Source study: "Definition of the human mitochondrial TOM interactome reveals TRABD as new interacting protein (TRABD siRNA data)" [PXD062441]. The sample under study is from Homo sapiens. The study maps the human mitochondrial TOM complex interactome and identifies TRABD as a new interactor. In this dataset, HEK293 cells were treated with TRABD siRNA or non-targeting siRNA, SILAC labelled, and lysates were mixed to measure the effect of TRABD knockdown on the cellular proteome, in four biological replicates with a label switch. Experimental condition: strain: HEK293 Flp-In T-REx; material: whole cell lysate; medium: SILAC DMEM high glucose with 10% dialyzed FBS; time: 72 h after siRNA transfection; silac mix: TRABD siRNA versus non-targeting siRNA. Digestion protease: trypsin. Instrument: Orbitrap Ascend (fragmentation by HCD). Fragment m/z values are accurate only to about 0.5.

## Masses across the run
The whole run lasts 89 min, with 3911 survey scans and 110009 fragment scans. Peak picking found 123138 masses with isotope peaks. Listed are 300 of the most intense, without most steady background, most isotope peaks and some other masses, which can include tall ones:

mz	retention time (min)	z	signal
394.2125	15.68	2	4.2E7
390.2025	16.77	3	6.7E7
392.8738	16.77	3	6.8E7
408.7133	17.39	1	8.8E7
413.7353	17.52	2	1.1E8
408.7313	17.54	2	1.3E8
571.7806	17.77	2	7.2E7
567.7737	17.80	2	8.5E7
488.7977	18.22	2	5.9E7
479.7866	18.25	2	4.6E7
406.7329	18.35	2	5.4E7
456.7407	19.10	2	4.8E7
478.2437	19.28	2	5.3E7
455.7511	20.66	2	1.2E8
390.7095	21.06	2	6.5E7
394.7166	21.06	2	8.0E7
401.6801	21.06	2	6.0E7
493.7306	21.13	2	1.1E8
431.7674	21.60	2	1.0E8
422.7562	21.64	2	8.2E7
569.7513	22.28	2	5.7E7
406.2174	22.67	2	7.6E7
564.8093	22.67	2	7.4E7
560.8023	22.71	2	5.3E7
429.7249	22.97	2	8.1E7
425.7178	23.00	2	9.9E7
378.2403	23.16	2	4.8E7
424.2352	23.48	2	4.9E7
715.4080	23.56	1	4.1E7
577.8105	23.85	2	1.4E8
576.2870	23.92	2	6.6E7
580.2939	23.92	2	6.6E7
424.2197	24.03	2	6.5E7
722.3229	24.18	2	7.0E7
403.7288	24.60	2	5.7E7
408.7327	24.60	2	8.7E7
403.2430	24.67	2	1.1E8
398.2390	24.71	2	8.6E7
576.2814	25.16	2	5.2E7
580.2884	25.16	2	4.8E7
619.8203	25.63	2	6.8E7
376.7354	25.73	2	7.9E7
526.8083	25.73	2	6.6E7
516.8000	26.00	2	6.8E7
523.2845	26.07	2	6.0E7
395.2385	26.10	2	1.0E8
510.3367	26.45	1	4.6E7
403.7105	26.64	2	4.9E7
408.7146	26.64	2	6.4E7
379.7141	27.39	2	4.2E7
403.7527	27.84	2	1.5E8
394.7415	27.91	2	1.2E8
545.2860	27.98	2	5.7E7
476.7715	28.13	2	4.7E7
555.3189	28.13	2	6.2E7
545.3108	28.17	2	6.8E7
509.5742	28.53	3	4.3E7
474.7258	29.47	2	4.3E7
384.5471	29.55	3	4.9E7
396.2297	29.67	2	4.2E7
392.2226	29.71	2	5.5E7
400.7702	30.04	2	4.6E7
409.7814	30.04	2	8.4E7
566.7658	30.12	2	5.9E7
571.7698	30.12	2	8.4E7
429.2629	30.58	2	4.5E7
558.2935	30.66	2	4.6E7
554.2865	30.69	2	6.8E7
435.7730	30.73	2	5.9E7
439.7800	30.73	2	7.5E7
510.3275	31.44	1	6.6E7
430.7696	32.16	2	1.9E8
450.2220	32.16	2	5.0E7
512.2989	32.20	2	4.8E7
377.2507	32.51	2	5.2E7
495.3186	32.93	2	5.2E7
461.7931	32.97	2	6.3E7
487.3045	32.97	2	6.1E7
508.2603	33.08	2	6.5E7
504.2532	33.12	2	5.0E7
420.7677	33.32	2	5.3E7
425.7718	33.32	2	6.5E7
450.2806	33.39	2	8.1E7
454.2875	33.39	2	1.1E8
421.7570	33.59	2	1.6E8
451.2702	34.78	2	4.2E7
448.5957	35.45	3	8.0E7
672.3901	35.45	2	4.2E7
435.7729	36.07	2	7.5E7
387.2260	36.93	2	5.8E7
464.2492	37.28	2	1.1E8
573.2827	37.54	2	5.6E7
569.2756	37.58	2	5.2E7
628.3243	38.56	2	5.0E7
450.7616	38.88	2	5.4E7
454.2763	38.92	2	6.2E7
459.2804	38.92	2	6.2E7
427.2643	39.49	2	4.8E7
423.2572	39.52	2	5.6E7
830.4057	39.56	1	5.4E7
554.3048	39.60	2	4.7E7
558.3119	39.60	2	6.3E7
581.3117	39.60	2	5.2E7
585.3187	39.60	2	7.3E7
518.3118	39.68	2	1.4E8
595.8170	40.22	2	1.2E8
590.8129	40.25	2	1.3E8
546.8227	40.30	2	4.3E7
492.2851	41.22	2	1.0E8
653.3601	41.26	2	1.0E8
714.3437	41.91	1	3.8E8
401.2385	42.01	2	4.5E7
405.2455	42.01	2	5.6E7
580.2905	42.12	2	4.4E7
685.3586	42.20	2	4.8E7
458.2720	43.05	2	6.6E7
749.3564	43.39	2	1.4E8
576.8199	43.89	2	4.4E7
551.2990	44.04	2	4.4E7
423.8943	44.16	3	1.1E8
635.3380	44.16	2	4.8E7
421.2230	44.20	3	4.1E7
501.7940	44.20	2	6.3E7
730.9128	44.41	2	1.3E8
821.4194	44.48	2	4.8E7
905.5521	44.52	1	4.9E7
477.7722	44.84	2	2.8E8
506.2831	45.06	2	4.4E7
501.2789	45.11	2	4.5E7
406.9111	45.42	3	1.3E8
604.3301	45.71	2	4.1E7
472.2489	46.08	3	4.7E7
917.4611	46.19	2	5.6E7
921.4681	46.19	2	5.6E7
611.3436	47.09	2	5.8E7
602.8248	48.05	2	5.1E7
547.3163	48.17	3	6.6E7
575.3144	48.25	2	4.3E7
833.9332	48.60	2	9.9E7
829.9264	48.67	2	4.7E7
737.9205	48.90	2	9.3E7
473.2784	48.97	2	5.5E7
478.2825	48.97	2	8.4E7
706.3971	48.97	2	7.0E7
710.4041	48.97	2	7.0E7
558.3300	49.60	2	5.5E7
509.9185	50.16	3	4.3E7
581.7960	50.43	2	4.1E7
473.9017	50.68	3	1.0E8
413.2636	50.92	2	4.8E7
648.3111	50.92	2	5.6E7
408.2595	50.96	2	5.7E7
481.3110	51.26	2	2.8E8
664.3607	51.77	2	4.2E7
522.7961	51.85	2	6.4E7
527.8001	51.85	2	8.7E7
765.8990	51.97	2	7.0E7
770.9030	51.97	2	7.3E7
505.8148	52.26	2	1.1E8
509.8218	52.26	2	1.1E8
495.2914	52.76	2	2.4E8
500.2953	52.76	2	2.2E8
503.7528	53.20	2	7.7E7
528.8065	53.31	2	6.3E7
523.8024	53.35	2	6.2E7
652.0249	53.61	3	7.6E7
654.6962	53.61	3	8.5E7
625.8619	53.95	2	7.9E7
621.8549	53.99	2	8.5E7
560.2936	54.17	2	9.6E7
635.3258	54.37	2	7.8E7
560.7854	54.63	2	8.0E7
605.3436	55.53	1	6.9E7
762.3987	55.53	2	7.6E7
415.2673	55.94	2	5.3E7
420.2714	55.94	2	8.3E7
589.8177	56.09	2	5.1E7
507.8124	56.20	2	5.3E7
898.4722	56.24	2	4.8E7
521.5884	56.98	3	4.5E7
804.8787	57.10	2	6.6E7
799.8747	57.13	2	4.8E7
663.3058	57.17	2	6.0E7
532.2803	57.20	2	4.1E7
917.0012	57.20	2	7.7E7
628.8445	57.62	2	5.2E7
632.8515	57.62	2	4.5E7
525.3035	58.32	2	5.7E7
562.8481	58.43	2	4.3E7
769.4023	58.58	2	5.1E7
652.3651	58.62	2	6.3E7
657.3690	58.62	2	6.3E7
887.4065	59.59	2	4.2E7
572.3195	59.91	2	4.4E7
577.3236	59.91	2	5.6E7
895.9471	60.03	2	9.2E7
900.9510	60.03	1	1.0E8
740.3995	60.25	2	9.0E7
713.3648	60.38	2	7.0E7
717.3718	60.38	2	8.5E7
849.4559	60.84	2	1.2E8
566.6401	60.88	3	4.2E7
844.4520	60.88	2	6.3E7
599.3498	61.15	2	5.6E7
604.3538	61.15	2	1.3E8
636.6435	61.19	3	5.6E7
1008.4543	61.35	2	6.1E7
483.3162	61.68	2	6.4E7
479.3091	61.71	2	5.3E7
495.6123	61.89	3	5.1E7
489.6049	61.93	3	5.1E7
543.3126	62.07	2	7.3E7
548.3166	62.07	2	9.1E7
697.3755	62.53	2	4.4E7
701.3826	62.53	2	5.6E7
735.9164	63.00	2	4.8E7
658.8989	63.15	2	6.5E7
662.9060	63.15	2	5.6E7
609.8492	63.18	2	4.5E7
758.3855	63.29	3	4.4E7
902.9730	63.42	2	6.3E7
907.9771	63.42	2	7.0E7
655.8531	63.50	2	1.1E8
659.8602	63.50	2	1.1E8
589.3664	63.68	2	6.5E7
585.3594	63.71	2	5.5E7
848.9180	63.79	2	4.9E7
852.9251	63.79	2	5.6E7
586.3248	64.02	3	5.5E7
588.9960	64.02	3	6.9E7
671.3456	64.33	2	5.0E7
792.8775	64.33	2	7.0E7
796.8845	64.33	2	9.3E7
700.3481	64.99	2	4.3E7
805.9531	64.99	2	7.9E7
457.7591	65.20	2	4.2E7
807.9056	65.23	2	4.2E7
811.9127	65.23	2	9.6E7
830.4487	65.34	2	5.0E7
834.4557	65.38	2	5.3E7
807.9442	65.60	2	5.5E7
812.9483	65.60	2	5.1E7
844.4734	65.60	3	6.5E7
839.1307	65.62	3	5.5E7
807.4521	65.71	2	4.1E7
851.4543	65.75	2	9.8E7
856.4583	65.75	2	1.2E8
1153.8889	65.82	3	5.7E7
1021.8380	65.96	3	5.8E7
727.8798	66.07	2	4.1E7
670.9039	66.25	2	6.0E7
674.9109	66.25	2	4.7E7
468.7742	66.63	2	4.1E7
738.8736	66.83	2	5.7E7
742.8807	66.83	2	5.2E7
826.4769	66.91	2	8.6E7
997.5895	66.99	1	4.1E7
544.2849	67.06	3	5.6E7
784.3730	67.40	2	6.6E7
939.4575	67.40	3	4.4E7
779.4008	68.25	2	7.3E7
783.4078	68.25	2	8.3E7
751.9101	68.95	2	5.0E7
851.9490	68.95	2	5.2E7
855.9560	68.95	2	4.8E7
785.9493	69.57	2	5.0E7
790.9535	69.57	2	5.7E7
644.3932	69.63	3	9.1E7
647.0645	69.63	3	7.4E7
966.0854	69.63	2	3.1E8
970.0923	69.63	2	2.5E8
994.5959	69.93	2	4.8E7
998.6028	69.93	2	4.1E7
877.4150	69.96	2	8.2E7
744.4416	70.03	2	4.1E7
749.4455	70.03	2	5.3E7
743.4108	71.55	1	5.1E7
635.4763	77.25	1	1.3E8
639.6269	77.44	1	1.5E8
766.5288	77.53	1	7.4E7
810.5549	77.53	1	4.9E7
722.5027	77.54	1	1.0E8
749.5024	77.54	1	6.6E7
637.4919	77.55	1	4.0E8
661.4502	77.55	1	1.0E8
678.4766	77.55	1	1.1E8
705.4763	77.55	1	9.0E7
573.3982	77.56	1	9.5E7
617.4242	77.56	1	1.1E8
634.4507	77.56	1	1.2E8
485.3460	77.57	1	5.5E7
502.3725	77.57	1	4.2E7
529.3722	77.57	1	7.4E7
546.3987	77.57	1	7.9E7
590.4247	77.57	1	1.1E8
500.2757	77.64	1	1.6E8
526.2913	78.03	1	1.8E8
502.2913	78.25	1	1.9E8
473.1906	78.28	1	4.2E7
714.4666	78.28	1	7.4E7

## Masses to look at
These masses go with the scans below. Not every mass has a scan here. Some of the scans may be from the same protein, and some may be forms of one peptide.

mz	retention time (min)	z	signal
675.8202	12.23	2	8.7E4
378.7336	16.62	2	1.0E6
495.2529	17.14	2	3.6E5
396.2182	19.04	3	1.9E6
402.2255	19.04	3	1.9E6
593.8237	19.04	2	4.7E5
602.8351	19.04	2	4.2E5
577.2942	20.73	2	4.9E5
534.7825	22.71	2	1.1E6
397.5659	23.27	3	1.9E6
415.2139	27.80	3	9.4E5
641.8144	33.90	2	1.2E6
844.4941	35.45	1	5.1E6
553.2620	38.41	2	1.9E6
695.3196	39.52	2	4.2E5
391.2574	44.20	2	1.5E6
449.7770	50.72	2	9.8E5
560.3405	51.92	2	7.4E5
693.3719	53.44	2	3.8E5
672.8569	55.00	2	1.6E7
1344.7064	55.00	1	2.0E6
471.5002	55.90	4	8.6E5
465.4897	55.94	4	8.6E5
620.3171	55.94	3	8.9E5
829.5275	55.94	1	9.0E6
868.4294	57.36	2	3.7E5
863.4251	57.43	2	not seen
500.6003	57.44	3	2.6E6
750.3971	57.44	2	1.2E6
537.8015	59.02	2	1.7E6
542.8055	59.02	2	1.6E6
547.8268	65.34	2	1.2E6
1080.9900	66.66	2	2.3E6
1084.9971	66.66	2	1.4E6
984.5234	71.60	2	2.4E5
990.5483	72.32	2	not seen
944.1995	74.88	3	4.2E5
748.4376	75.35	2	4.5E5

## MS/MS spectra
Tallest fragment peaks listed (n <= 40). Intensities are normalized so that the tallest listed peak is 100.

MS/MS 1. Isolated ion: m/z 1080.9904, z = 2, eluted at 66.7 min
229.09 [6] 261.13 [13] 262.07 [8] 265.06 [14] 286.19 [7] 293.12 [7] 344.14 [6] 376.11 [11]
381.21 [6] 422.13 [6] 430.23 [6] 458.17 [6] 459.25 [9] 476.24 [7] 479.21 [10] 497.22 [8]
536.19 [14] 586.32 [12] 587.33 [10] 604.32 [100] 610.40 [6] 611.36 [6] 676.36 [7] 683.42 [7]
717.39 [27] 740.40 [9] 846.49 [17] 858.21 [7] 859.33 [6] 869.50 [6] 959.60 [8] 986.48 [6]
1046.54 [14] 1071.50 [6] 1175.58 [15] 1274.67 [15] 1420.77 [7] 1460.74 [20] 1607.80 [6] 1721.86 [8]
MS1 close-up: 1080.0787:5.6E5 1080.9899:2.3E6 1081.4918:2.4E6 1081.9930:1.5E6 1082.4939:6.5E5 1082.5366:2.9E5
Explained peaks: 261.13 y(2); 376.11 y(3); 604.32 y(5); 717.39 y(6); 846.49 y(7); 959.60 y(8); 1046.54 y(9); 1175.58 y(10); 1274.67 y(11); 1460.74 y(13); 1607.80 y(14); 1721.86 y(16); 293.12 b(2); 497.22 b(4); 986.48 b(9); 586.32 y(5)-H2O; 422.13 b(3)-H2O; 479.21 b(4)-H2O; 536.19 b(5)-H2O; 683.42 b(6)-H2O; 740.40 b(7)-H2O; 869.50 b(8)-H2O; 265.06 a(2)
Proposed peptides:
1. EYFGGFGEVESIELPMDNK (confidence 0.99)
From: Heterogeneous nuclear ribonucleoprotein D0 (HNRNPD, Q14103)

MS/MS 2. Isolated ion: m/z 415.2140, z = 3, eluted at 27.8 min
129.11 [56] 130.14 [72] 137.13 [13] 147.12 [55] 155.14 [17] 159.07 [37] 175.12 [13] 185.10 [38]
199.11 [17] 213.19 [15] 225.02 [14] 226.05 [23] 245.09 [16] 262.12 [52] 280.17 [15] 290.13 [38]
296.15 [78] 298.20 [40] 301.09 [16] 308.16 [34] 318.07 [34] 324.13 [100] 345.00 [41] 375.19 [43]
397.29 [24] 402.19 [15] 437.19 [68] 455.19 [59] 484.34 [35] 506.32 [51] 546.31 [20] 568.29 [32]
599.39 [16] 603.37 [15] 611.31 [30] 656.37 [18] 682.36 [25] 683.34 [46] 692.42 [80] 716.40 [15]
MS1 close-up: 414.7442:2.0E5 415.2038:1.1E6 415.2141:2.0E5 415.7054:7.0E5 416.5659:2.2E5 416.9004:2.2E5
Explained peaks: 185.10 y(1); 298.20 y(2); 397.29 y(3); 199.11 y(3)²⁺; 484.34 y(4); 599.39 y(5); 656.37 y(6); 402.19 b(3); 245.09 b(4)²⁺; 280.17 y(2)-H2O
Proposed peptides:
1. TYHSVGDSVLR[Label:13C(6)15N(4)] (confidence 0.90)
From: Cation-independent mannose-6-phosphate receptor (IGF2R, P11717)

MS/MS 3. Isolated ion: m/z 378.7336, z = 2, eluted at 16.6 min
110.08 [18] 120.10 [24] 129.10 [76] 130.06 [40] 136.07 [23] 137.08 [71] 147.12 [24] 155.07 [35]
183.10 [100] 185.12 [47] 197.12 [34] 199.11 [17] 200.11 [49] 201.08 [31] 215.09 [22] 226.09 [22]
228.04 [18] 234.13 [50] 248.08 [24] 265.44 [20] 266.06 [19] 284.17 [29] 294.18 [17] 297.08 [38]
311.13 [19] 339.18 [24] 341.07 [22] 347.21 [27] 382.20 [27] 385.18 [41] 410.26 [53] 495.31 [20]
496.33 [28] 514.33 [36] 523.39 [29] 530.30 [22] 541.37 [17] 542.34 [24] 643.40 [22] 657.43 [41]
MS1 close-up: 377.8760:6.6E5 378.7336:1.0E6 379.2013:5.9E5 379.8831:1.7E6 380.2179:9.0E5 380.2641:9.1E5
Explained peaks: 147.12 y(1); 234.13 y(2); 347.21 y(3); 129.10 b(1); 200.11 b(2); 297.08 b(3); 410.26 b(4); 523.39 b(5); 382.20 a(4); 495.31 a(5)
Proposed peptides:
1. [Carbamidomethyl]-AAPILSK (confidence 0.65)
2. PKSPLSK (confidence 0.20)
More than one sequence is compatible with the scan.
From: Ankyrin-3 (ANK3, Q12955), if the peptide is right

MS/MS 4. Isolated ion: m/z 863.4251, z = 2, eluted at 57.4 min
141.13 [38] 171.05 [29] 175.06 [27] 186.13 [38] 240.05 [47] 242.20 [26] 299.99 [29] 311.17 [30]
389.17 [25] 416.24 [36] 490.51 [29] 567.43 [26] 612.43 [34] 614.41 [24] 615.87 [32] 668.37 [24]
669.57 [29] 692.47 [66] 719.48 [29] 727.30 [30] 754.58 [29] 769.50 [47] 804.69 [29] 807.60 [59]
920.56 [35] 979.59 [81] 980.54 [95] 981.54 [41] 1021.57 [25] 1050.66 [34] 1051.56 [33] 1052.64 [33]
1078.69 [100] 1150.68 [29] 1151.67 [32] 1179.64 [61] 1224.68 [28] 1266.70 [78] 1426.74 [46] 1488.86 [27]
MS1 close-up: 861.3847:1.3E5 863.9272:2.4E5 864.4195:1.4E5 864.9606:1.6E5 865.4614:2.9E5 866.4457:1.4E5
Explained peaks: 175.06 y(1); 416.24 y(3); 692.47 y(5); 807.60 y(6); 920.56 y(7); 1021.57 y(8); 1078.69 y(9); 1179.64 y(10); 1266.70 y(11); 1426.74 y(12); 171.05 b(2)
Proposed peptides:
1. VAEC[Carbamidomethyl]STGTLDYILQR (confidence 0.99)
From: Alpha-ketoglutarate-dependent dioxygenase FTO (FTO, Q9C0B1)

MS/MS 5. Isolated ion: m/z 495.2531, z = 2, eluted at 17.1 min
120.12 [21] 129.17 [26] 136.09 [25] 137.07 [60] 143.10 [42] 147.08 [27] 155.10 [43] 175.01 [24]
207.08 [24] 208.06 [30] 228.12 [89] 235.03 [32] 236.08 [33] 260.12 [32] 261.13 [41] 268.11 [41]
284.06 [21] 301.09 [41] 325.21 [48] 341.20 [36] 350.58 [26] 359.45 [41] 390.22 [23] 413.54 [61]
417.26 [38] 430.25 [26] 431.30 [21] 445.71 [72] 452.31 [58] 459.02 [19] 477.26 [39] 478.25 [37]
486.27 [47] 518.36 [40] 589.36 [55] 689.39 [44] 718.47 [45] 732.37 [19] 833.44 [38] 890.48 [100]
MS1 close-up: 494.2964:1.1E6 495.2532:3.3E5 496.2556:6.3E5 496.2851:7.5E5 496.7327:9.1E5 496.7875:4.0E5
Explained peaks: 147.08 y(1); 689.39 y(5); 301.09 b(3); 430.25 b(4); 129.17 y(1)-H2O; 284.06 b(3)-NH3; 486.27 precursor-H2O²⁺
Proposed peptides:
1. KDGEERQK (confidence 0.55)
From: Ankyrin-3 (ANK3, Q12955) (or a close relative), if the peptide is right

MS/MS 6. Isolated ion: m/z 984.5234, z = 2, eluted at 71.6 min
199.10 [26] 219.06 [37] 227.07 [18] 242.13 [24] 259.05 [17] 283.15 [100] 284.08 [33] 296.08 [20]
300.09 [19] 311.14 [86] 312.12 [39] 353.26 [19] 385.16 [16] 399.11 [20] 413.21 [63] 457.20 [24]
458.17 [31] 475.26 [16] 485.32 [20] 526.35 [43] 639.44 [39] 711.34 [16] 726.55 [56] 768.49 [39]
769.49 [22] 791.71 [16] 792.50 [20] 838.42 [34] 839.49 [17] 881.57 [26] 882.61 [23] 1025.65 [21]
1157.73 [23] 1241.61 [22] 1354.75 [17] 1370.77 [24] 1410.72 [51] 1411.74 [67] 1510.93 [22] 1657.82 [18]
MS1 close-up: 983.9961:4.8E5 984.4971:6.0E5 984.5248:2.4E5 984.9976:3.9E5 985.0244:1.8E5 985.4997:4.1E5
Explained peaks: 353.26 y(3); 726.55 y(6); 1025.65 y(8); 1241.61 y(10); 1370.77 y(11); 227.07 b(2); 485.32 b(4); 199.10 a(2); 457.20 a(4)
Proposed peptides:
1. LLEELEDTWLPYLTPK[Label:13C(6)15N(2)] (confidence 0.90)
From: Alpha-ketoglutarate-dependent dioxygenase FTO (FTO, Q9C0B1)

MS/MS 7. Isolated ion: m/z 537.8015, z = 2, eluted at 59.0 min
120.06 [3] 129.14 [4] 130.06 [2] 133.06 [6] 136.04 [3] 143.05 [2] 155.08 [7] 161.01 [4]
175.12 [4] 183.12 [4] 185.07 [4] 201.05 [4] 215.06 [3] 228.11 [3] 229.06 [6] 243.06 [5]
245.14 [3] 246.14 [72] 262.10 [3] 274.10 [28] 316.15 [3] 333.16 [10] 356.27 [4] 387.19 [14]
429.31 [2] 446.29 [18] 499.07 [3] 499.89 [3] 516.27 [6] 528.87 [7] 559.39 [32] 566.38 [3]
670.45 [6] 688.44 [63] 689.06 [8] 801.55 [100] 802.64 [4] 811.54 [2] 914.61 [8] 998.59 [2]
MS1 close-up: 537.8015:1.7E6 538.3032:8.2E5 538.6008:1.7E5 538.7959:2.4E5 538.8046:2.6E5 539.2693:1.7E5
Explained peaks: 175.12 y(1); 262.10 y(2); 333.16 y(3); 446.29 y(4); 559.39 y(5); 688.44 y(6); 801.55 y(7); 914.61 y(8); 274.10 b(2); 387.19 b(3); 516.27 b(4); 245.14 y(2)-NH3; 316.15 y(3)-NH3; 429.31 y(4)-NH3; 670.45 y(6)-H2O; 133.06 a(1); 246.14 a(2); 528.87 precursor-H2O²⁺; 802.64 y(7) 13C
Proposed peptides:
1. C[Carbamidomethyl]LIEILASR (confidence 0.99)
From: Annexin A6 (ANXA6, P08133) (or a close relative)

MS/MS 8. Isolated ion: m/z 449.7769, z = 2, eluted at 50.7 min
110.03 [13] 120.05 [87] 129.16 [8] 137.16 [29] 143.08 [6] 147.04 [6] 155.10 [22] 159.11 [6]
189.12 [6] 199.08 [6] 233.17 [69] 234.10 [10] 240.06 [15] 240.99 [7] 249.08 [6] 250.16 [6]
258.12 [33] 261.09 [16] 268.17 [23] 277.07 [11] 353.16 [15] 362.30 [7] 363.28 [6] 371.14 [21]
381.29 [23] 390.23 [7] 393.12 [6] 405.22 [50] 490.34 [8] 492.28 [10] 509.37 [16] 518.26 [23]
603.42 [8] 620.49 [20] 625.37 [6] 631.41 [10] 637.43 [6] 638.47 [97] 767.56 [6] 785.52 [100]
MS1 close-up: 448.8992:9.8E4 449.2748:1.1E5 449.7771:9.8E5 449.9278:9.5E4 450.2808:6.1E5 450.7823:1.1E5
Explained peaks: 155.10 y(1); 268.17 y(2); 381.29 y(3); 509.37 y(4); 638.47 y(5); 785.52 y(6); 261.09 b(2); 390.23 b(3); 518.26 b(4); 631.41 b(5); 137.16 y(1)-H2O; 492.28 y(4)-NH3; 767.56 y(6)-H2O; 233.17 a(2); 362.30 a(3); 603.42 a(5); 120.05 imm(F)
Proposed peptides:
1. LFEQILK[Label:13C(6)15N(2)] (confidence 0.99)
From: Calcium/calmodulin-dependent protein kinase type 1 (CAMK1, Q14012) (or a close relative)

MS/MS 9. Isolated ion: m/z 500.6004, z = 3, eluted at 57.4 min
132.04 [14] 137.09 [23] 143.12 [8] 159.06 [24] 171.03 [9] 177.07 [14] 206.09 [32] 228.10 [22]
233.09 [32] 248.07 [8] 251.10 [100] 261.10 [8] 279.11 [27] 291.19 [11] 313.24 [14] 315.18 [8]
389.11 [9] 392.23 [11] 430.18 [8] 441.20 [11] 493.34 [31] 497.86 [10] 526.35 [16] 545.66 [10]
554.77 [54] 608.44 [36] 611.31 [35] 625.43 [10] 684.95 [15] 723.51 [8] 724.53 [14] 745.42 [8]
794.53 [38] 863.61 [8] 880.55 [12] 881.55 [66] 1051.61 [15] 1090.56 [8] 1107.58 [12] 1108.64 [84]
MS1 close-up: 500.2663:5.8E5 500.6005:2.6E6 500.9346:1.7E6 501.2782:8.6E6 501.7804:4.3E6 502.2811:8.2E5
Explained peaks: 291.19 y(2); 493.34 y(4); 608.44 y(5); 794.53 y(6); 881.55 y(7); 441.20 y(7)²⁺; 497.86 y(8)²⁺; 1051.61 y(9); 526.35 y(9)²⁺; 1108.64 y(10); 611.31 y(11)²⁺; 684.95 y(12)²⁺; 279.11 b(2); 863.61 y(7)-H2O; 261.10 b(2)-H2O; 1090.56 b(10)-H2O; 251.10 a(2); 392.23 b(3) or y(3); 554.77 b(10)²⁺ or y(10)²⁺; 159.06 imm(W)
Proposed peptides:
1. MFIGGLSWDTTK[Label:13C(6)15N(2)]K[Label:13C(6)15N(2)] (confidence 0.99)
From: Heterogeneous nuclear ribonucleoprotein D0 (HNRNPD, Q14103)

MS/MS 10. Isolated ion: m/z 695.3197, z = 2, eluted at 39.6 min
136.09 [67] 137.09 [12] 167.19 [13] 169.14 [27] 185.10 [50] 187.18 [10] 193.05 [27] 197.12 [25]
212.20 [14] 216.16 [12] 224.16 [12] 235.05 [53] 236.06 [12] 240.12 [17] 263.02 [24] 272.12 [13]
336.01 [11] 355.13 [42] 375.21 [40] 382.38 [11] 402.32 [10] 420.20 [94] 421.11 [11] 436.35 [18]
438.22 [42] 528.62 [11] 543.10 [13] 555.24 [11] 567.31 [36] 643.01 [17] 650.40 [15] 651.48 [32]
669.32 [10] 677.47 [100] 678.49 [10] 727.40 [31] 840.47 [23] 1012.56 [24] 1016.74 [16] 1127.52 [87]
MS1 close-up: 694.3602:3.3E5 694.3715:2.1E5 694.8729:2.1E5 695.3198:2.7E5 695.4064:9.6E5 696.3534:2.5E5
Explained peaks: 185.10 y(1); 355.13 y(3); 567.31 y(5); 727.40 y(6); 840.47 y(7); 1012.56 y(9); 1127.52 y(10); 263.02 b(2); 167.19 y(1)-H2O; 555.24 y(10)-H2O²⁺; 235.05 a(2)
Proposed peptides:
1. YVDGDLC[Carbamidomethyl]PDGIR[Label:13C(6)15N(4)] (confidence 0.99)
From: Cation-independent mannose-6-phosphate receptor (IGF2R, P11717)

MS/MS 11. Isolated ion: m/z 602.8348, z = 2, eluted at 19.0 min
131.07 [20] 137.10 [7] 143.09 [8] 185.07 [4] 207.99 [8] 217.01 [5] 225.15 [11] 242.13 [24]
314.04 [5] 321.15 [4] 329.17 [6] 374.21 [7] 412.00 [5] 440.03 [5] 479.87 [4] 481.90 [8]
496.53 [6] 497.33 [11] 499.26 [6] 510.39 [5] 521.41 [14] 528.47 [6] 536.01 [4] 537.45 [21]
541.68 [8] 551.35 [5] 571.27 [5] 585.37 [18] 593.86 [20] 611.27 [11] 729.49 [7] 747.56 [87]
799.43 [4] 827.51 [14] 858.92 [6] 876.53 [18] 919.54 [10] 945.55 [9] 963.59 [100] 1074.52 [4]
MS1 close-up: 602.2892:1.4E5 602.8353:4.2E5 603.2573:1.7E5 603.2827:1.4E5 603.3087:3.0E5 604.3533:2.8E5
Explained peaks: 321.15 y(2); 521.41 y(4); 747.56 y(6); 374.21 y(6)²⁺; 876.53 y(7); 963.59 y(8); 242.13 b(2); 329.17 b(3); 137.10 y(1)-H2O; 729.49 y(6)-H2O; 945.55 y(8)-H2O; 1074.52 y(9)-NH3; 225.15 b(2)-NH3; 537.45 y(9)-H2O²⁺ or b(5)-H2O; 593.86 precursor-H2O²⁺
Proposed peptides:
1. LQSEPESIR[Label:13C(6)15N(4)]K[Label:13C(6)15N(2)] (confidence 0.99)
From: Clathrin light chain A (CLTA, P09496)

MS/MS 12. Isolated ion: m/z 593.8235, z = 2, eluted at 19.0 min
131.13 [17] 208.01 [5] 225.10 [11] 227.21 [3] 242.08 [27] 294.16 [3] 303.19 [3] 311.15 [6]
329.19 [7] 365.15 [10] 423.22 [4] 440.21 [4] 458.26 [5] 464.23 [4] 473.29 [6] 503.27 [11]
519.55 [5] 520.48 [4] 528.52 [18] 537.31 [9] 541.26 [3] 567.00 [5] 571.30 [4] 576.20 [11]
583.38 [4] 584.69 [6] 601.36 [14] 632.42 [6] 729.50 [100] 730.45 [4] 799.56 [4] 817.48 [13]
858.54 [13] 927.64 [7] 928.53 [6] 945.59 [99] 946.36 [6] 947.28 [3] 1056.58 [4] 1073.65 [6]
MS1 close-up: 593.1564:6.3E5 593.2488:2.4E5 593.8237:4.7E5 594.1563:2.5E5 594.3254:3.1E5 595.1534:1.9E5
Compared with scan 11, this peptide measures about 18.02 Da lighter. Shared peaks include that scan's b(2) and b(3). Moved by the same mass, divided by the ion's charge: that scan's y(2) to 303.19, y(4) to 503.27, y(6) to 729.50, y(6)²⁺ to 365.15, y(7) to 858.54.
Explained peaks: 303.19 y(2); 503.27 y(4); 632.42 y(5); 729.50 y(6); 365.15 y(6)²⁺; 858.54 y(7); 945.59 y(8); 473.29 y(8)²⁺; 1073.65 y(9); 242.08 b(2); 329.19 b(3); 458.26 b(4); 927.64 y(8)-H2O; 1056.58 y(9)-NH3; 528.52 y(9)-H2O²⁺; 225.10 b(2)-NH3; 311.15 b(3)-H2O; 440.21 b(4)-H2O; 537.31 b(5)-H2O or y(9)²⁺; 730.45 y(6) 13C
Proposed peptides:
1. LQSEPESIRK (confidence 0.99)
From: Clathrin light chain A (CLTA, P09496)

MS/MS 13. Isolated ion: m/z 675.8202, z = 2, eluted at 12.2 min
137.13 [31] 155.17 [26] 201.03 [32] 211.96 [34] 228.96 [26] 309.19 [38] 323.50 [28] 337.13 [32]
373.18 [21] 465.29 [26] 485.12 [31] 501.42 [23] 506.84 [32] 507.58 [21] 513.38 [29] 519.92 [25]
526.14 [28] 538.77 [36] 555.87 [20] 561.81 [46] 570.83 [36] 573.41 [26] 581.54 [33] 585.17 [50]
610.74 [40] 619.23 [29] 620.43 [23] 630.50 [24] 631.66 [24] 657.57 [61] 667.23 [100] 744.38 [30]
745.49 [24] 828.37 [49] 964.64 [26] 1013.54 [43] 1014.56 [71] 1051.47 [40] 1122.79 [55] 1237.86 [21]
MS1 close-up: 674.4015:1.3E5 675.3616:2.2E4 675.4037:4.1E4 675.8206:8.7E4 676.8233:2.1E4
Explained peaks: 155.17 y(1); 211.96 y(2); 585.17 y(5); 828.37 y(7); 964.64 y(8); 1051.47 y(9); 526.14 y(9)²⁺; 1122.79 y(10); 561.81 y(10)²⁺; 228.96 b(2); 137.13 y(1)-H2O; 201.03 a(2); 619.23 b(6)-H2O or y(11)²⁺; 667.23 precursor-H2O²⁺
Proposed peptides:
1. IDASK[Label:13C(6)15N(2)]NEEDEGK[Label:13C(6)15N(2)] (confidence 0.99)
From: a variant or close relative of Heterogeneous nuclear ribonucleoprotein D0 (HNRNPD, Q14103)

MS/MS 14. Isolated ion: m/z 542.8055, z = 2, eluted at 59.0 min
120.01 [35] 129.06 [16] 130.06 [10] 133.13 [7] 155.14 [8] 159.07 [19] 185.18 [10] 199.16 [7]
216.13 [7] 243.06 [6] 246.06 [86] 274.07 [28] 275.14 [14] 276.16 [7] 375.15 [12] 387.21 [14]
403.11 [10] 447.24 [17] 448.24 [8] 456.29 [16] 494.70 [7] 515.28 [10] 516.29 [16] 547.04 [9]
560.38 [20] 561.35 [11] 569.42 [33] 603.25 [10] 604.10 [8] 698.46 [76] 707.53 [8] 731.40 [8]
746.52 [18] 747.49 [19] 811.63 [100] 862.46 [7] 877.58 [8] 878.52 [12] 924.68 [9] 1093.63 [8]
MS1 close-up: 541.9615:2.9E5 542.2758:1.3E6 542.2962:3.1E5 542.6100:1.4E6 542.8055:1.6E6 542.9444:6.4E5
Against scan 7, this peptide measures about 10.01 Da heavier. The peaks in common include that scan's b(2), b(3) and b(4). Shifted by that mass: scan 7's y(1) to 185.18, y(4) to 456.29, y(5) to 569.42, y(6) to 698.46, y(7) to 811.63.
Explained peaks: 185.18 y(1); 456.29 y(4); 569.42 y(5); 698.46 y(6); 811.63 y(7); 924.68 y(8); 274.07 b(2); 387.21 b(3); 516.29 b(4); 133.13 a(1); 246.06 a(2)
Proposed peptides:
1. C[Carbamidomethyl]LIEILASR[Label:13C(6)15N(4)] (confidence 0.99)
From: Annexin A6 (ANXA6, P08133) (or a close relative)

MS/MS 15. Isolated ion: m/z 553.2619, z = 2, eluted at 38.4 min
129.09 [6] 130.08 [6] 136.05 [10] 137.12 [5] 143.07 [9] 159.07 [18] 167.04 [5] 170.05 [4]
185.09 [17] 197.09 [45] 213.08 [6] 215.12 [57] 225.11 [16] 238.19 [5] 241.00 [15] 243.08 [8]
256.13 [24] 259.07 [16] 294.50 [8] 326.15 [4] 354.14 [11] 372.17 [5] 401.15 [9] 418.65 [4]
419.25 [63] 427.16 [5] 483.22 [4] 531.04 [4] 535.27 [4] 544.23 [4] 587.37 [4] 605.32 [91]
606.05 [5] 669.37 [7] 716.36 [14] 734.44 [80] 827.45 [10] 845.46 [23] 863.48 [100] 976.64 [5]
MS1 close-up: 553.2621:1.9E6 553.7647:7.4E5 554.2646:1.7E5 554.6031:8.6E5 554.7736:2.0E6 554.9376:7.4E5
Explained peaks: 185.09 y(1); 256.13 y(2); 419.25 y(3); 605.32 y(4); 734.44 y(5); 863.48 y(6); 976.64 y(7); 243.08 b(2); 372.17 b(3); 167.04 y(1)-H2O; 238.19 y(2)-H2O; 401.15 y(3)-H2O; 587.37 y(4)-H2O; 716.36 y(5)-H2O; 845.46 y(6)-H2O; 225.11 b(2)-H2O; 354.14 b(3)-H2O; 483.22 b(4)-H2O; 669.37 b(5)-H2O; 215.12 a(2); 544.23 precursor-H2O²⁺; 136.05 imm(Y); 159.07 imm(W)
Proposed peptides:
1. ELEEWYAR[Label:13C(6)15N(4)] (confidence 0.99)
From: Clathrin light chain A (CLTA, P09496)

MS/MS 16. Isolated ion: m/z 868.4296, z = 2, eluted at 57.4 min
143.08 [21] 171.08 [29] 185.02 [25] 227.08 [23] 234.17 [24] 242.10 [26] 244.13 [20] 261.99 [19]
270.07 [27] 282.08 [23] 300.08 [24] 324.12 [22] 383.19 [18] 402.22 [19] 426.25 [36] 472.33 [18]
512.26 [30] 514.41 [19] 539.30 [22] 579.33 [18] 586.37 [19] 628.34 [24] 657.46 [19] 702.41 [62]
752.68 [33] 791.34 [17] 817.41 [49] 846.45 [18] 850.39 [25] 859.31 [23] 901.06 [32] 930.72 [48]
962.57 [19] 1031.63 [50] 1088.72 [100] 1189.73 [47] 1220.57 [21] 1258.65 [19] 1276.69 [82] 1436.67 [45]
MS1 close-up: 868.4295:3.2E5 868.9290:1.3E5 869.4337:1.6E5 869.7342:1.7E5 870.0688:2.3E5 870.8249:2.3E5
Against scan 4, the neutral mass is about 10.01 Da heavier. Shared peaks include that scan's b(2). Moved by the same mass: scan 4's y(1) to 185.02, y(3) to 426.25, y(5) to 702.41, y(6) to 817.41, y(7) to 930.72.
Explained peaks: 185.02 y(1); 426.25 y(3); 539.30 y(4); 702.41 y(5); 817.41 y(6); 930.72 y(7); 1031.63 y(8); 1088.72 y(9); 1189.73 y(10); 1276.69 y(11); 1436.67 y(12); 171.08 b(2); 300.08 b(3); 586.37 y(10)-H2O²⁺; 1258.65 y(11)-H2O; 282.08 b(3)-H2O; 143.08 a(2); 859.31 precursor-H2O²⁺
Proposed peptides:
1. VAEC[Carbamidomethyl]STGTLDYILQR[Label:13C(6)15N(4)] (confidence 0.99)
From: Alpha-ketoglutarate-dependent dioxygenase FTO (FTO, Q9C0B1)

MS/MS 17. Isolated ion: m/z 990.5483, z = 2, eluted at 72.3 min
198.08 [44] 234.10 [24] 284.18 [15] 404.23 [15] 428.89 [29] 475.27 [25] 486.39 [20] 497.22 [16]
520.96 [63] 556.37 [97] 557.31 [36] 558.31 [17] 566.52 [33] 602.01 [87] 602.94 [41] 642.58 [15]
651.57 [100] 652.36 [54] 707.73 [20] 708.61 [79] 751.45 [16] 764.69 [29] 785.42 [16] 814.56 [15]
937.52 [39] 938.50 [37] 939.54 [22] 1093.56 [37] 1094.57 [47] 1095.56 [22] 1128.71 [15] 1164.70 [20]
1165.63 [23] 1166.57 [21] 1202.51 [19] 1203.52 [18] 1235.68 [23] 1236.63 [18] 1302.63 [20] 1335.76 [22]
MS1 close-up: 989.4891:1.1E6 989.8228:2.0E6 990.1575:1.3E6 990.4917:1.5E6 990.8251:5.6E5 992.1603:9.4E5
Explained peaks: -
Proposed peptides: unknown

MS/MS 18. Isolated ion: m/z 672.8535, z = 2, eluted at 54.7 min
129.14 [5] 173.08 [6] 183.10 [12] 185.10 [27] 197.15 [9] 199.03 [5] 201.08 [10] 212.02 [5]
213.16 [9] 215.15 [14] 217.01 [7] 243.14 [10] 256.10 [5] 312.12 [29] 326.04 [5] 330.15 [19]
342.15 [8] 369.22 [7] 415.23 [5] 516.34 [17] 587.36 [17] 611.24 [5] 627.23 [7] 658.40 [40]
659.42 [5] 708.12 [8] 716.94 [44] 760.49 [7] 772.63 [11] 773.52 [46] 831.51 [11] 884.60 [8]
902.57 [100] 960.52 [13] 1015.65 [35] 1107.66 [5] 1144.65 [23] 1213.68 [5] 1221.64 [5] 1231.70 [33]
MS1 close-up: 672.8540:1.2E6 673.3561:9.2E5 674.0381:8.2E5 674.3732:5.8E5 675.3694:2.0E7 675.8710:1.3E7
Explained peaks: 185.10 y(1); 256.10 y(2); 369.22 y(3); 516.34 y(4); 587.36 y(5); 658.40 y(6); 773.52 y(7); 902.57 y(8); 1015.65 y(9); 1144.65 y(10); 1231.70 y(11); 201.08 b(2); 330.15 b(3); 884.60 y(8)-H2O; 1213.68 y(11)-H2O; 183.10 b(2)-H2O; 312.12 b(3)-H2O; 173.08 a(2); 415.23 a(4)
Proposed peptides:
1. ISEIEDAAFLAR[Label:13C(6)15N(4)] (confidence 0.99)
From: Erlin-2 (ERLIN2, O94905) (or a close relative)

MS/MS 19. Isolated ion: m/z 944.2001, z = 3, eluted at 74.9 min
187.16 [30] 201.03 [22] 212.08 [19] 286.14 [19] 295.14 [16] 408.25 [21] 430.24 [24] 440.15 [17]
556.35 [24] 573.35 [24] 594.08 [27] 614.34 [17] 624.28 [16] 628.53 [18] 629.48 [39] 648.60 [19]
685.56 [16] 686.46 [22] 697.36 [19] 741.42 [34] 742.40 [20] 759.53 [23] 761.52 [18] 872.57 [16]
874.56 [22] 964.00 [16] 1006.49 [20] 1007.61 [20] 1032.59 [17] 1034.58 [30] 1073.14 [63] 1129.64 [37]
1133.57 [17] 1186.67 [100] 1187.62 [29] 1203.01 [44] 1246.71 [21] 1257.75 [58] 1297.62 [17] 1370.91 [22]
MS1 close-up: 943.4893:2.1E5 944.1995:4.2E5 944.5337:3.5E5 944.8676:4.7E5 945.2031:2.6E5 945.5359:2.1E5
Explained peaks: 697.36 y(6); 1257.75 y(11); 629.48 y(11)²⁺; 1370.91 y(12); 964.00 y(17)²⁺; 1073.14 y(19)²⁺; 1203.01 y(21)²⁺; 212.08 b(2); 573.35 b(5); 686.46 b(6); 295.14 b(3)-H2O; 408.25 b(4)-H2O; 556.35 b(5)-NH3; 1129.64 y(20)²⁺ or b(10)-H2O
Proposed peptides:
1. NPTLFIFAENDVVIPLK[Label:13C(6)15N(2)]DVSLLTQK[Label:13C(6)15N(2)] (confidence 0.90)
From: Carboxymethylenebutenolidase homolog (CMBL, Q96DG6)

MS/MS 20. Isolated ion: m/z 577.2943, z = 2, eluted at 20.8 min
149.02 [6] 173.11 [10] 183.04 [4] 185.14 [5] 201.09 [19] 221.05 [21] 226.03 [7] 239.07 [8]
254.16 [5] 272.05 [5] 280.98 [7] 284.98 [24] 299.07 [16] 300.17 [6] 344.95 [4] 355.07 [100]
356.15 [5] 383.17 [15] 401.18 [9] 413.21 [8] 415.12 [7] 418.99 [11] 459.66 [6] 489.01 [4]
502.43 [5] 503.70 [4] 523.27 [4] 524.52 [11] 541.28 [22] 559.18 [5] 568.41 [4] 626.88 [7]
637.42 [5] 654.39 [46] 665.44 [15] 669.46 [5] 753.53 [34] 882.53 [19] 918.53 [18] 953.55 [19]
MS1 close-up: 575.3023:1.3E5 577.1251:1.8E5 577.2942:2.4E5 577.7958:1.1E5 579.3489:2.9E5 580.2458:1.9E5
Explained peaks: 185.14 y(1); 299.07 y(2); 413.21 y(3); 541.28 y(4); 654.39 y(5); 753.53 y(6); 882.53 y(7); 953.55 y(8); 201.09 b(2); 272.05 b(3); 401.18 b(4); 523.27 y(4)-H2O; 637.42 y(5)-NH3; 183.04 b(2)-H2O; 254.16 b(3)-H2O; 383.17 b(4)-H2O; 173.11 a(2); 568.41 precursor-H2O²⁺
Proposed peptides:
1. EAAEVLQNNR[Label:13C(6)15N(4)] (confidence 0.99)
From: NEDD8-conjugating enzyme Ubc12 (UBE2M, P61081)

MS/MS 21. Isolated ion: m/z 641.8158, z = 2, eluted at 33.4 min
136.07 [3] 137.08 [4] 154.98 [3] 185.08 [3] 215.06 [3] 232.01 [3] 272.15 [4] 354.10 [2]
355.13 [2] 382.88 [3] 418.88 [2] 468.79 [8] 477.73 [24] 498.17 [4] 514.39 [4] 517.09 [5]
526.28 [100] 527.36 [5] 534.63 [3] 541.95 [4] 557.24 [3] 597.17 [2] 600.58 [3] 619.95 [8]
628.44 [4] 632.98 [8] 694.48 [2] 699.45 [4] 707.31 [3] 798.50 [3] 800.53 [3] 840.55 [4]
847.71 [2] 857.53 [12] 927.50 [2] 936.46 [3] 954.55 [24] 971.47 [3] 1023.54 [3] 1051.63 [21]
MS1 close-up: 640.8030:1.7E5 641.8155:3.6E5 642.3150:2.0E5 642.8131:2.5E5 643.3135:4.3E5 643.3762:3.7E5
Explained peaks: 185.08 y(1); 557.24 y(4); 628.44 y(5); 699.45 y(6); 800.53 y(7); 857.53 y(8); 954.55 y(9); 477.73 y(9)²⁺; 1051.63 y(10); 526.28 y(10)²⁺; 232.01 b(2); 840.55 y(8)-NH3; 936.46 y(9)-H2O; 971.47 a(10); 632.98 precursor-H2O²⁺
Proposed peptides:
1. AC[Carbamidomethyl]PPGTAAC[Carbamidomethyl]LVR[Label:13C(6)15N(4)] (confidence 0.99)
From: Cation-independent mannose-6-phosphate receptor (IGF2R, P11717)

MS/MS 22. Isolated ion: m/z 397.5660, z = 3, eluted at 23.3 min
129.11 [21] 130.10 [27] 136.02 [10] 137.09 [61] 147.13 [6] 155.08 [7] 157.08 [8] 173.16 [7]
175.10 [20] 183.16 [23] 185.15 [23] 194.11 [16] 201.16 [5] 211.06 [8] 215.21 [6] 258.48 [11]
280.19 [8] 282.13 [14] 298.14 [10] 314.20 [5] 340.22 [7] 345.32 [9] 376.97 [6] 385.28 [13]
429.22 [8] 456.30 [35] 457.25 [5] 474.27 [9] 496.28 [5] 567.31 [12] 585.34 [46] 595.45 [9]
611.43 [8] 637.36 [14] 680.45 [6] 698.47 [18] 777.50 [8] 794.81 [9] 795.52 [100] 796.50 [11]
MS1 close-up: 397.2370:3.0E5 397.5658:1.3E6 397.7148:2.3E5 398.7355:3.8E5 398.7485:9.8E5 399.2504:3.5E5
Explained peaks: 185.15 y(1); 298.14 y(2); 385.28 y(3); 456.30 y(4); 585.34 y(5); 698.47 y(6); 795.52 y(7); 280.19 y(2)-H2O; 567.31 y(5)-H2O; 680.45 y(6)-H2O; 777.50 y(7)-H2O; 175.10 a(2); 457.25 y(4) 13C; 796.50 y(7) 13C
Proposed peptides:
1. TTGK[Label:13C(6)15N(2)]PIEASIR[Label:13C(6)15N(4)] (confidence 0.99)
From: Annexin A6 (ANXA6, P08133)

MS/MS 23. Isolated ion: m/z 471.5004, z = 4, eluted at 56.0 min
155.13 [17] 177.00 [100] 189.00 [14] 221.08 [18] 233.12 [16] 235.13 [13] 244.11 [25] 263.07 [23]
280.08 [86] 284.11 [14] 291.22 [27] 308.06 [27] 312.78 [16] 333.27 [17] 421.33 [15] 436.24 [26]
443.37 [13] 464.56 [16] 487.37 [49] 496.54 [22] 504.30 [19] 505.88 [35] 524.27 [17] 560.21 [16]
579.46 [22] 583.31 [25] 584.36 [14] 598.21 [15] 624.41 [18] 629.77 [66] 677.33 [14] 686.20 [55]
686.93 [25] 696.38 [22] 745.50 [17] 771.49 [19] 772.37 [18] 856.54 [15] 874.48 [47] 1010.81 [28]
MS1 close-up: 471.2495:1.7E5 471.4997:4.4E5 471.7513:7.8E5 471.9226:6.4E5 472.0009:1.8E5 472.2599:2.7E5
Explained peaks: 155.13 y(1); 291.22 y(2); 487.37 y(4); 745.50 y(6); 874.48 y(7); 505.88 y(8)²⁺; 579.46 y(9)²⁺; 629.77 y(10)²⁺; 686.20 y(11)²⁺; 177.00 a(2)
Proposed peptides:
1. GFC[Carbamidomethyl]FITFK[Label:13C(6)15N(2)]EEEPVK[Label:13C(6)15N(2)]K[Label:13C(6)15N(2)] (confidence 0.99)
From: Heterogeneous nuclear ribonucleoprotein D0 (HNRNPD, Q14103)

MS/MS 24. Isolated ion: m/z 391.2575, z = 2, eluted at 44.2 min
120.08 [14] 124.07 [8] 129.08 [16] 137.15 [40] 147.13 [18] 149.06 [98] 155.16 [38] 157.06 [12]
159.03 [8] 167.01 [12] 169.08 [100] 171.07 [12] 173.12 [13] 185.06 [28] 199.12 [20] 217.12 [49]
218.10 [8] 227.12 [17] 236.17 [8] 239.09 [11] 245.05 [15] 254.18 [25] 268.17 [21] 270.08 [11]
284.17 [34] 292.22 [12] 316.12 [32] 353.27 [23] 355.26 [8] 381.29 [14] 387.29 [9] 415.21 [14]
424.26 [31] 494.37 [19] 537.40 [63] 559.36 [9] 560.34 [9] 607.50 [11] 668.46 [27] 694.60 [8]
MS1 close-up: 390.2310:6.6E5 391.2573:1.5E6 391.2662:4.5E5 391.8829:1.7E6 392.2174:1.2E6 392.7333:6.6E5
Explained peaks: 155.16 y(1); 254.18 y(2); 353.27 y(3); 424.26 y(4); 537.40 y(5); 668.46 y(6); 245.05 b(2); 137.15 y(1)-H2O; 236.17 y(2)-H2O; 227.12 b(2)-H2O; 217.12 a(2)
Proposed peptides:
1. LMLAVVK[Label:13C(6)15N(2)] (confidence 0.99)
From: Annexin A6 (ANXA6, P08133)

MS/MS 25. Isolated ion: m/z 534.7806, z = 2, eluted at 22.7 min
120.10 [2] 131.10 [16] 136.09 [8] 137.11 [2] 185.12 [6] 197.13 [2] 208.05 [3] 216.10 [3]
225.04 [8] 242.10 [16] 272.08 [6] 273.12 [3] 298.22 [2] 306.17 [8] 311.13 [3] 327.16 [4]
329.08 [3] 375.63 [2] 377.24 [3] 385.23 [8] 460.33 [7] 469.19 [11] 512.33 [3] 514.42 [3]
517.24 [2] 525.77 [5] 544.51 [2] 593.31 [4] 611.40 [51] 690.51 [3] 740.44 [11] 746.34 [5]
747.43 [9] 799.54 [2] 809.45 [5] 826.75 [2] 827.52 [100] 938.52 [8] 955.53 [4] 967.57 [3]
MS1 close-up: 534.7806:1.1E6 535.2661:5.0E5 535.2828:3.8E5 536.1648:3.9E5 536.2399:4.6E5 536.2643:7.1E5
Against scan 12, this peptide measures about 118.09 Da lighter. Shared peaks include that scan's b(2) and b(3). Moved by the same mass, divided by the ion's charge: scan 12's y(2) to 185.12 (y(1) here), y(4) to 385.23 (y(3) here), y(5) to 514.42 (y(4) here), y(6) to 611.40 (y(5) here), y(6)²⁺ to 306.17 (y(5)²⁺ here).
Explained peaks: 185.12 y(1); 298.22 y(2); 385.23 y(3); 514.42 y(4); 611.40 y(5); 306.17 y(5)²⁺; 740.44 y(6); 827.52 y(7); 955.53 y(8); 242.10 b(2); 329.08 b(3); 593.31 y(5)-H2O; 809.45 y(7)-H2O; 938.52 y(8)-NH3; 469.19 y(8)-H2O²⁺; 225.04 b(2)-NH3; 311.13 b(3)-H2O; 525.77 precursor-H2O²⁺
Proposed peptides:
1. LQSEPESIR[Label:13C(6)15N(4)] (confidence 0.99)
From: Clathrin light chain A (CLTA, P09496)

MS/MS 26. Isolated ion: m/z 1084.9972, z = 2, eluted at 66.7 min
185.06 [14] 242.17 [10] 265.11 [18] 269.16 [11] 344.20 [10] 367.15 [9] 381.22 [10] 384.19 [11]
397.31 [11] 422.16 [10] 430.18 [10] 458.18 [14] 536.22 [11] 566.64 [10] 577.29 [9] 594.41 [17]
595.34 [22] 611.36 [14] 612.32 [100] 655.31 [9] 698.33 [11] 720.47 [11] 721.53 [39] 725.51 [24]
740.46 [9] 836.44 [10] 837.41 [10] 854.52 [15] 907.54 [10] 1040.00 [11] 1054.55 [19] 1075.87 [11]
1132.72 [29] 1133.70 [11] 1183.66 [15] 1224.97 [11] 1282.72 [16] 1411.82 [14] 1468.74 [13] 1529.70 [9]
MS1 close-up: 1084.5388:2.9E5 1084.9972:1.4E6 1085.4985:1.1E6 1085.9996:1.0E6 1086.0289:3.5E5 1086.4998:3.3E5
Relative to scan 1, the neutral mass is about 8.01 Da heavier. Shifted by that mass: that scan's y(2) to 269.16, y(3) to 384.19, y(5) to 612.32, y(6) to 725.51, y(7) to 854.52.
Explained peaks: 269.16 y(2); 384.19 y(3); 612.32 y(5); 725.51 y(6); 854.52 y(7); 1054.55 y(9); 1183.66 y(10); 1282.72 y(11); 1411.82 y(12); 1468.74 y(13); 367.15 y(3)-NH3; 594.41 y(5)-H2O; 595.34 y(5)-NH3; 836.44 y(7)-H2O; 422.16 b(3)-H2O; 536.22 b(5)-H2O; 740.46 b(7)-H2O; 265.11 a(2); 1075.87 precursor-H2O²⁺
Proposed peptides:
1. EYFGGFGEVESIELPMDNK[Label:13C(6)15N(2)] (confidence 0.99)
From: Heterogeneous nuclear ribonucleoprotein D0 (HNRNPD, Q14103)

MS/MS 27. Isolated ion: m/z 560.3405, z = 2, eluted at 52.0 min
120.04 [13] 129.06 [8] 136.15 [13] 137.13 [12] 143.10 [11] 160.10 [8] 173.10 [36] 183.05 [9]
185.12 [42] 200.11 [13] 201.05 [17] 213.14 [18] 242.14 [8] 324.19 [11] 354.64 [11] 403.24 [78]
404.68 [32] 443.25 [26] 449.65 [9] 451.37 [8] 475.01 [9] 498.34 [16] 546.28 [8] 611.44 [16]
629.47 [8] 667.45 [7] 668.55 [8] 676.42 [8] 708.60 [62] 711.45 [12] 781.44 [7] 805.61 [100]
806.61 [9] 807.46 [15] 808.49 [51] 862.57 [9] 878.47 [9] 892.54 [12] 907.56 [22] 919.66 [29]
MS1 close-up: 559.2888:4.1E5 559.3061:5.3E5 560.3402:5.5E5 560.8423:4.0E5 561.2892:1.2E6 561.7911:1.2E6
Explained peaks: 185.12 y(1); 498.34 y(4); 611.44 y(5); 708.60 y(6); 805.61 y(7); 403.24 y(7)²⁺; 919.66 y(8); 201.05 b(2); 183.05 b(2)-H2O; 173.10 a(2); 907.56 a(9); 806.61 y(7) 13C
Proposed peptides:
1. SLNPPLTIVR[Label:13C(6)15N(4)] (confidence 0.99)
From: E3 ubiquitin-protein ligase TRIP12 (TRIP12, Q14669)

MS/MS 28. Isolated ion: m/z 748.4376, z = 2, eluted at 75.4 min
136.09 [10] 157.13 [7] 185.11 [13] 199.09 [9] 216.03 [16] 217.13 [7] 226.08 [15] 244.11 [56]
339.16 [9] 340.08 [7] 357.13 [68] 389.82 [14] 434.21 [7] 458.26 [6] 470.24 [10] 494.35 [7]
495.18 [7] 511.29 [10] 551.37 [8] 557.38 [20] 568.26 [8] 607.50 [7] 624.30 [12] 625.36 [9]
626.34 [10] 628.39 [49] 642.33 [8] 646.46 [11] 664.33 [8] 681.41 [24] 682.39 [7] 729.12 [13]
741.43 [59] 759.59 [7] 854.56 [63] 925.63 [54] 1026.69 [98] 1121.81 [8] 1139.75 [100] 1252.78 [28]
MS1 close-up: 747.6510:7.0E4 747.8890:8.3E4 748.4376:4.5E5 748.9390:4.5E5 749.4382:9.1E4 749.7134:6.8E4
Explained peaks: 185.11 y(1); 557.38 y(5); 628.39 y(6); 741.43 y(7); 854.56 y(8); 925.63 y(9); 1026.69 y(10); 1139.75 y(11); 1252.78 y(12); 244.11 b(2); 642.33 b(6); 226.08 b(2)-H2O; 339.16 b(3)-H2O; 624.30 b(6)-H2O; 216.03 a(2); 357.13 b(3) or y(3); 470.24 b(4) or y(4)
Proposed peptides:
1. NEILTAILASLTAR[Label:13C(6)15N(4)] (confidence 0.99)
From: Alpha-ketoglutarate-dependent dioxygenase FTO (FTO, Q9C0B1)

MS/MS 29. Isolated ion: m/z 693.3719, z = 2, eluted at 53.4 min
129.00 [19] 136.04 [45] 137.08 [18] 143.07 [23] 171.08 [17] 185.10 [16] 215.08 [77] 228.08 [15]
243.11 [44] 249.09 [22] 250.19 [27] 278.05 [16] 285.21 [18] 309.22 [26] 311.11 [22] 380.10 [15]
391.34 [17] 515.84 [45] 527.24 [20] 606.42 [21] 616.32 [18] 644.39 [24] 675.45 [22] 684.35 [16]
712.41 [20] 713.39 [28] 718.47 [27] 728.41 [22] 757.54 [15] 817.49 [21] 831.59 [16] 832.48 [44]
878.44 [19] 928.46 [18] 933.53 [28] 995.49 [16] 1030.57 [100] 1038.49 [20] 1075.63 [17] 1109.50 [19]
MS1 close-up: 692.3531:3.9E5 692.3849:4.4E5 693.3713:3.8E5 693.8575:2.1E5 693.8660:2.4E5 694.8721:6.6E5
Explained peaks: 616.32 y(5); 832.48 y(7); 933.53 y(8); 1030.57 y(9); 515.84 y(9)²⁺; 243.11 b(2); 728.41 y(6)-NH3; 215.08 a(2); 684.35 precursor-H2O²⁺
Proposed peptides:
1. EIIPTSEFINSK[Label:13C(6)15N(2)] (confidence 0.99)
From: E3 ubiquitin-protein ligase TRIP12 (TRIP12, Q14669)

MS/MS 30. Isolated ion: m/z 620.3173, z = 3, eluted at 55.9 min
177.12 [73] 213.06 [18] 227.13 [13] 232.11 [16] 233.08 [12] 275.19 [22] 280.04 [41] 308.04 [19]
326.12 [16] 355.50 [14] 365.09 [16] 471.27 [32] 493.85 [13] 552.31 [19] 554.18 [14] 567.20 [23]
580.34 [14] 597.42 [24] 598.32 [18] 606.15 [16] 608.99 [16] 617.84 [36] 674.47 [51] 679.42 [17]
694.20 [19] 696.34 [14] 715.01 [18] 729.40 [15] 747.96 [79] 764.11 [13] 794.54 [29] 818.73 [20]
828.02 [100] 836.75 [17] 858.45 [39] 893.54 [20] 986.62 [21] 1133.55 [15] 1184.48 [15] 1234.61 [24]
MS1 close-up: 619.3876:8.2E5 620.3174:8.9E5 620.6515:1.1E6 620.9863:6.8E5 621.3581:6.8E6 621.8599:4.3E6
Against scan 23, this peptide measures about 24.04 Da lighter. Moved by the same mass, divided by the ion's charge: scan 23's y(8)²⁺ to 493.85, y(9)²⁺ to 567.20, y(10)²⁺ to 617.84, y(11)²⁺ to 674.47.
Explained peaks: 275.19 y(2); 471.27 y(4); 729.40 y(6); 858.45 y(7); 986.62 y(8); 493.85 y(8)²⁺; 1133.55 y(9); 567.20 y(9)²⁺; 1234.61 y(10); 617.84 y(10)²⁺; 674.47 y(11)²⁺; 747.96 y(12)²⁺; 828.02 y(13)²⁺; 552.31 y(13)³⁺; 365.09 b(3); 608.99 y(10)-H2O²⁺; 177.12 a(2)
Proposed peptides:
1. GFC[Carbamidomethyl]FITFKEEEPVKK (confidence 0.99)
From: Heterogeneous nuclear ribonucleoprotein D0 (HNRNPD, Q14103)

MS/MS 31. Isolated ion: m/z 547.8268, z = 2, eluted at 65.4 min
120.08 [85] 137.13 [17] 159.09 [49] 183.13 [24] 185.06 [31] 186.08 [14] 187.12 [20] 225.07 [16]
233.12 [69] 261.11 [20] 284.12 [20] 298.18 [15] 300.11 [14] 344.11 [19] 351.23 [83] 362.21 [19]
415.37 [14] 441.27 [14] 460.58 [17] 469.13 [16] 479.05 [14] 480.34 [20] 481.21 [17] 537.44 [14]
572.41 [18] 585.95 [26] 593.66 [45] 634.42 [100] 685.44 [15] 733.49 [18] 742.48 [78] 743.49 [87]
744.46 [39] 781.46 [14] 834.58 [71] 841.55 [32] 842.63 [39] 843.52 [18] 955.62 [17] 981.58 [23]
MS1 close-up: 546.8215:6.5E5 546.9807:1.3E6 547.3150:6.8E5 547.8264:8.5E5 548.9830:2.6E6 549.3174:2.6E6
Explained peaks: 351.23 y(3); 537.44 y(4); 634.42 y(5); 733.49 y(6); 834.58 y(7); 981.58 y(8); 261.11 b(2); 362.21 b(3); 841.55 b(7); 137.13 y(1)-H2O; 233.12 a(2); 120.08 imm(F); 159.09 imm(W)
Proposed peptides:
1. LFTVPWPVK[Label:13C(6)15N(2)] (confidence 0.99)
From: Alpha-ketoglutarate-dependent dioxygenase FTO (FTO, Q9C0B1)

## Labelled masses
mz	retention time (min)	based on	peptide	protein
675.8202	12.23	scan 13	IDASK[Label:13C(6)15N(2)]NEEDEGK[Label:13C(6)15N(2)]	a variant or close relative of HNRNPD
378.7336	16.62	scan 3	[Carbamidomethyl]-AAPILSK (uncertain)	ANK3, if the peptide is right
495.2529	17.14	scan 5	KDGEERQK (uncertain)	ANK3 (or a close relative), if the peptide is right
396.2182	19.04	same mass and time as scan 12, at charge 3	LQSEPESIRK	CLTA
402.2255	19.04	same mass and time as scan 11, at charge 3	LQSEPESIR[Label:13C(6)15N(4)]K[Label:13C(6)15N(2)]	CLTA
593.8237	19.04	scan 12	LQSEPESIRK	CLTA
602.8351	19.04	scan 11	LQSEPESIR[Label:13C(6)15N(4)]K[Label:13C(6)15N(2)]	CLTA
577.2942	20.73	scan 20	EAAEVLQNNR[Label:13C(6)15N(4)]	UBE2M
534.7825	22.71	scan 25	LQSEPESIR[Label:13C(6)15N(4)]	CLTA
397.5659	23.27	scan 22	TTGK[Label:13C(6)15N(2)]PIEASIR[Label:13C(6)15N(4)]	ANXA6
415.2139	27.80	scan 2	TYHSVGDSVLR[Label:13C(6)15N(4)]	IGF2R
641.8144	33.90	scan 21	AC[Carbamidomethyl]PPGTAAC[Carbamidomethyl]LVR[Label:13C(6)15N(4)]	IGF2R
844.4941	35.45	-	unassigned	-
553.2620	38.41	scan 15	ELEEWYAR[Label:13C(6)15N(4)]	CLTA
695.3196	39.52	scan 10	YVDGDLC[Carbamidomethyl]PDGIR[Label:13C(6)15N(4)]	IGF2R
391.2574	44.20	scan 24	LMLAVVK[Label:13C(6)15N(2)]	ANXA6
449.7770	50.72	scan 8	LFEQILK[Label:13C(6)15N(2)]	CAMK1 (or a close relative)
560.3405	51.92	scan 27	SLNPPLTIVR[Label:13C(6)15N(4)]	TRIP12
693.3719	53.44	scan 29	EIIPTSEFINSK[Label:13C(6)15N(2)]	TRIP12
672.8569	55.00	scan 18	ISEIEDAAFLAR[Label:13C(6)15N(4)]	ERLIN2 (or a close relative)
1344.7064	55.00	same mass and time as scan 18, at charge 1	ISEIEDAAFLAR[Label:13C(6)15N(4)]	ERLIN2 (or a close relative)
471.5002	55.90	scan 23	GFC[Carbamidomethyl]FITFK[Label:13C(6)15N(2)]EEEPVK[Label:13C(6)15N(2)]K[Label:13C(6)15N(2)]	HNRNPD
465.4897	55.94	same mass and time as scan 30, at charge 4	GFC[Carbamidomethyl]FITFKEEEPVKK	HNRNPD
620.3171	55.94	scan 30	GFC[Carbamidomethyl]FITFKEEEPVKK	HNRNPD
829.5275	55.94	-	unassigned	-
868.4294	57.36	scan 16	VAEC[Carbamidomethyl]STGTLDYILQR[Label:13C(6)15N(4)]	FTO
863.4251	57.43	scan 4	VAEC[Carbamidomethyl]STGTLDYILQR	FTO
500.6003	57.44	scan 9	MFIGGLSWDTTK[Label:13C(6)15N(2)]K[Label:13C(6)15N(2)]	HNRNPD
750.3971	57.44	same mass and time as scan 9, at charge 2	MFIGGLSWDTTK[Label:13C(6)15N(2)]K[Label:13C(6)15N(2)]	HNRNPD
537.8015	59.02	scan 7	C[Carbamidomethyl]LIEILASR	ANXA6 (or a close relative)
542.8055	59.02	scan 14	C[Carbamidomethyl]LIEILASR[Label:13C(6)15N(4)]	ANXA6 (or a close relative)
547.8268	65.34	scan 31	LFTVPWPVK[Label:13C(6)15N(2)]	FTO
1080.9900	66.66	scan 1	EYFGGFGEVESIELPMDNK	HNRNPD
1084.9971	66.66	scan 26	EYFGGFGEVESIELPMDNK[Label:13C(6)15N(2)]	HNRNPD
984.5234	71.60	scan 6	LLEELEDTWLPYLTPK[Label:13C(6)15N(2)]	FTO
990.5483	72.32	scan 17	unassigned	-
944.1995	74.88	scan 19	NPTLFIFAENDVVIPLK[Label:13C(6)15N(2)]DVSLLTQK[Label:13C(6)15N(2)]	CMBL
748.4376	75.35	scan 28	NEILTAILASLTAR[Label:13C(6)15N(4)]	FTO

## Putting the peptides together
- Scans 1, 9, 13, 23, 26 and 30: 4 peptides of Heterogeneous nuclear ribonucleoprotein D0 (HNRNPD, Q14103) or of its close relatives.
- Scans 2, 10 and 21: 3 peptides of Cation-independent mannose-6-phosphate receptor (IGF2R, P11717). These scans cover residues 92-102, 227-238 and 1455-1466 of its 2491 residues.
- Scans 4, 6, 16, 28 and 31: 4 peptides of Alpha-ketoglutarate-dependent dioxygenase FTO (FTO, Q9C0B1). These scans cover residues 19-34, 113-121, 323-337 and 432-445 of its 505 residues.
- Scans 7, 14, 22 and 24: 3 peptides of Annexin A6 (ANXA6, P08133). These scans cover residues 114-122, 221-231 and 241-247 of its 673 residues. 1 of the peptides could also come from a close relative.
- Scans 11, 12, 15 and 25: 3 peptides of Clathrin light chain A (CLTA, P09496). These scans cover residues 103-112 and 142-149 of its 248 residues.
- Scans 27 and 29: 2 peptides of E3 ubiquitin-protein ligase TRIP12 (TRIP12, Q14669). These scans cover residues 1496-1507 and 1931-1940 of its 1992 residues.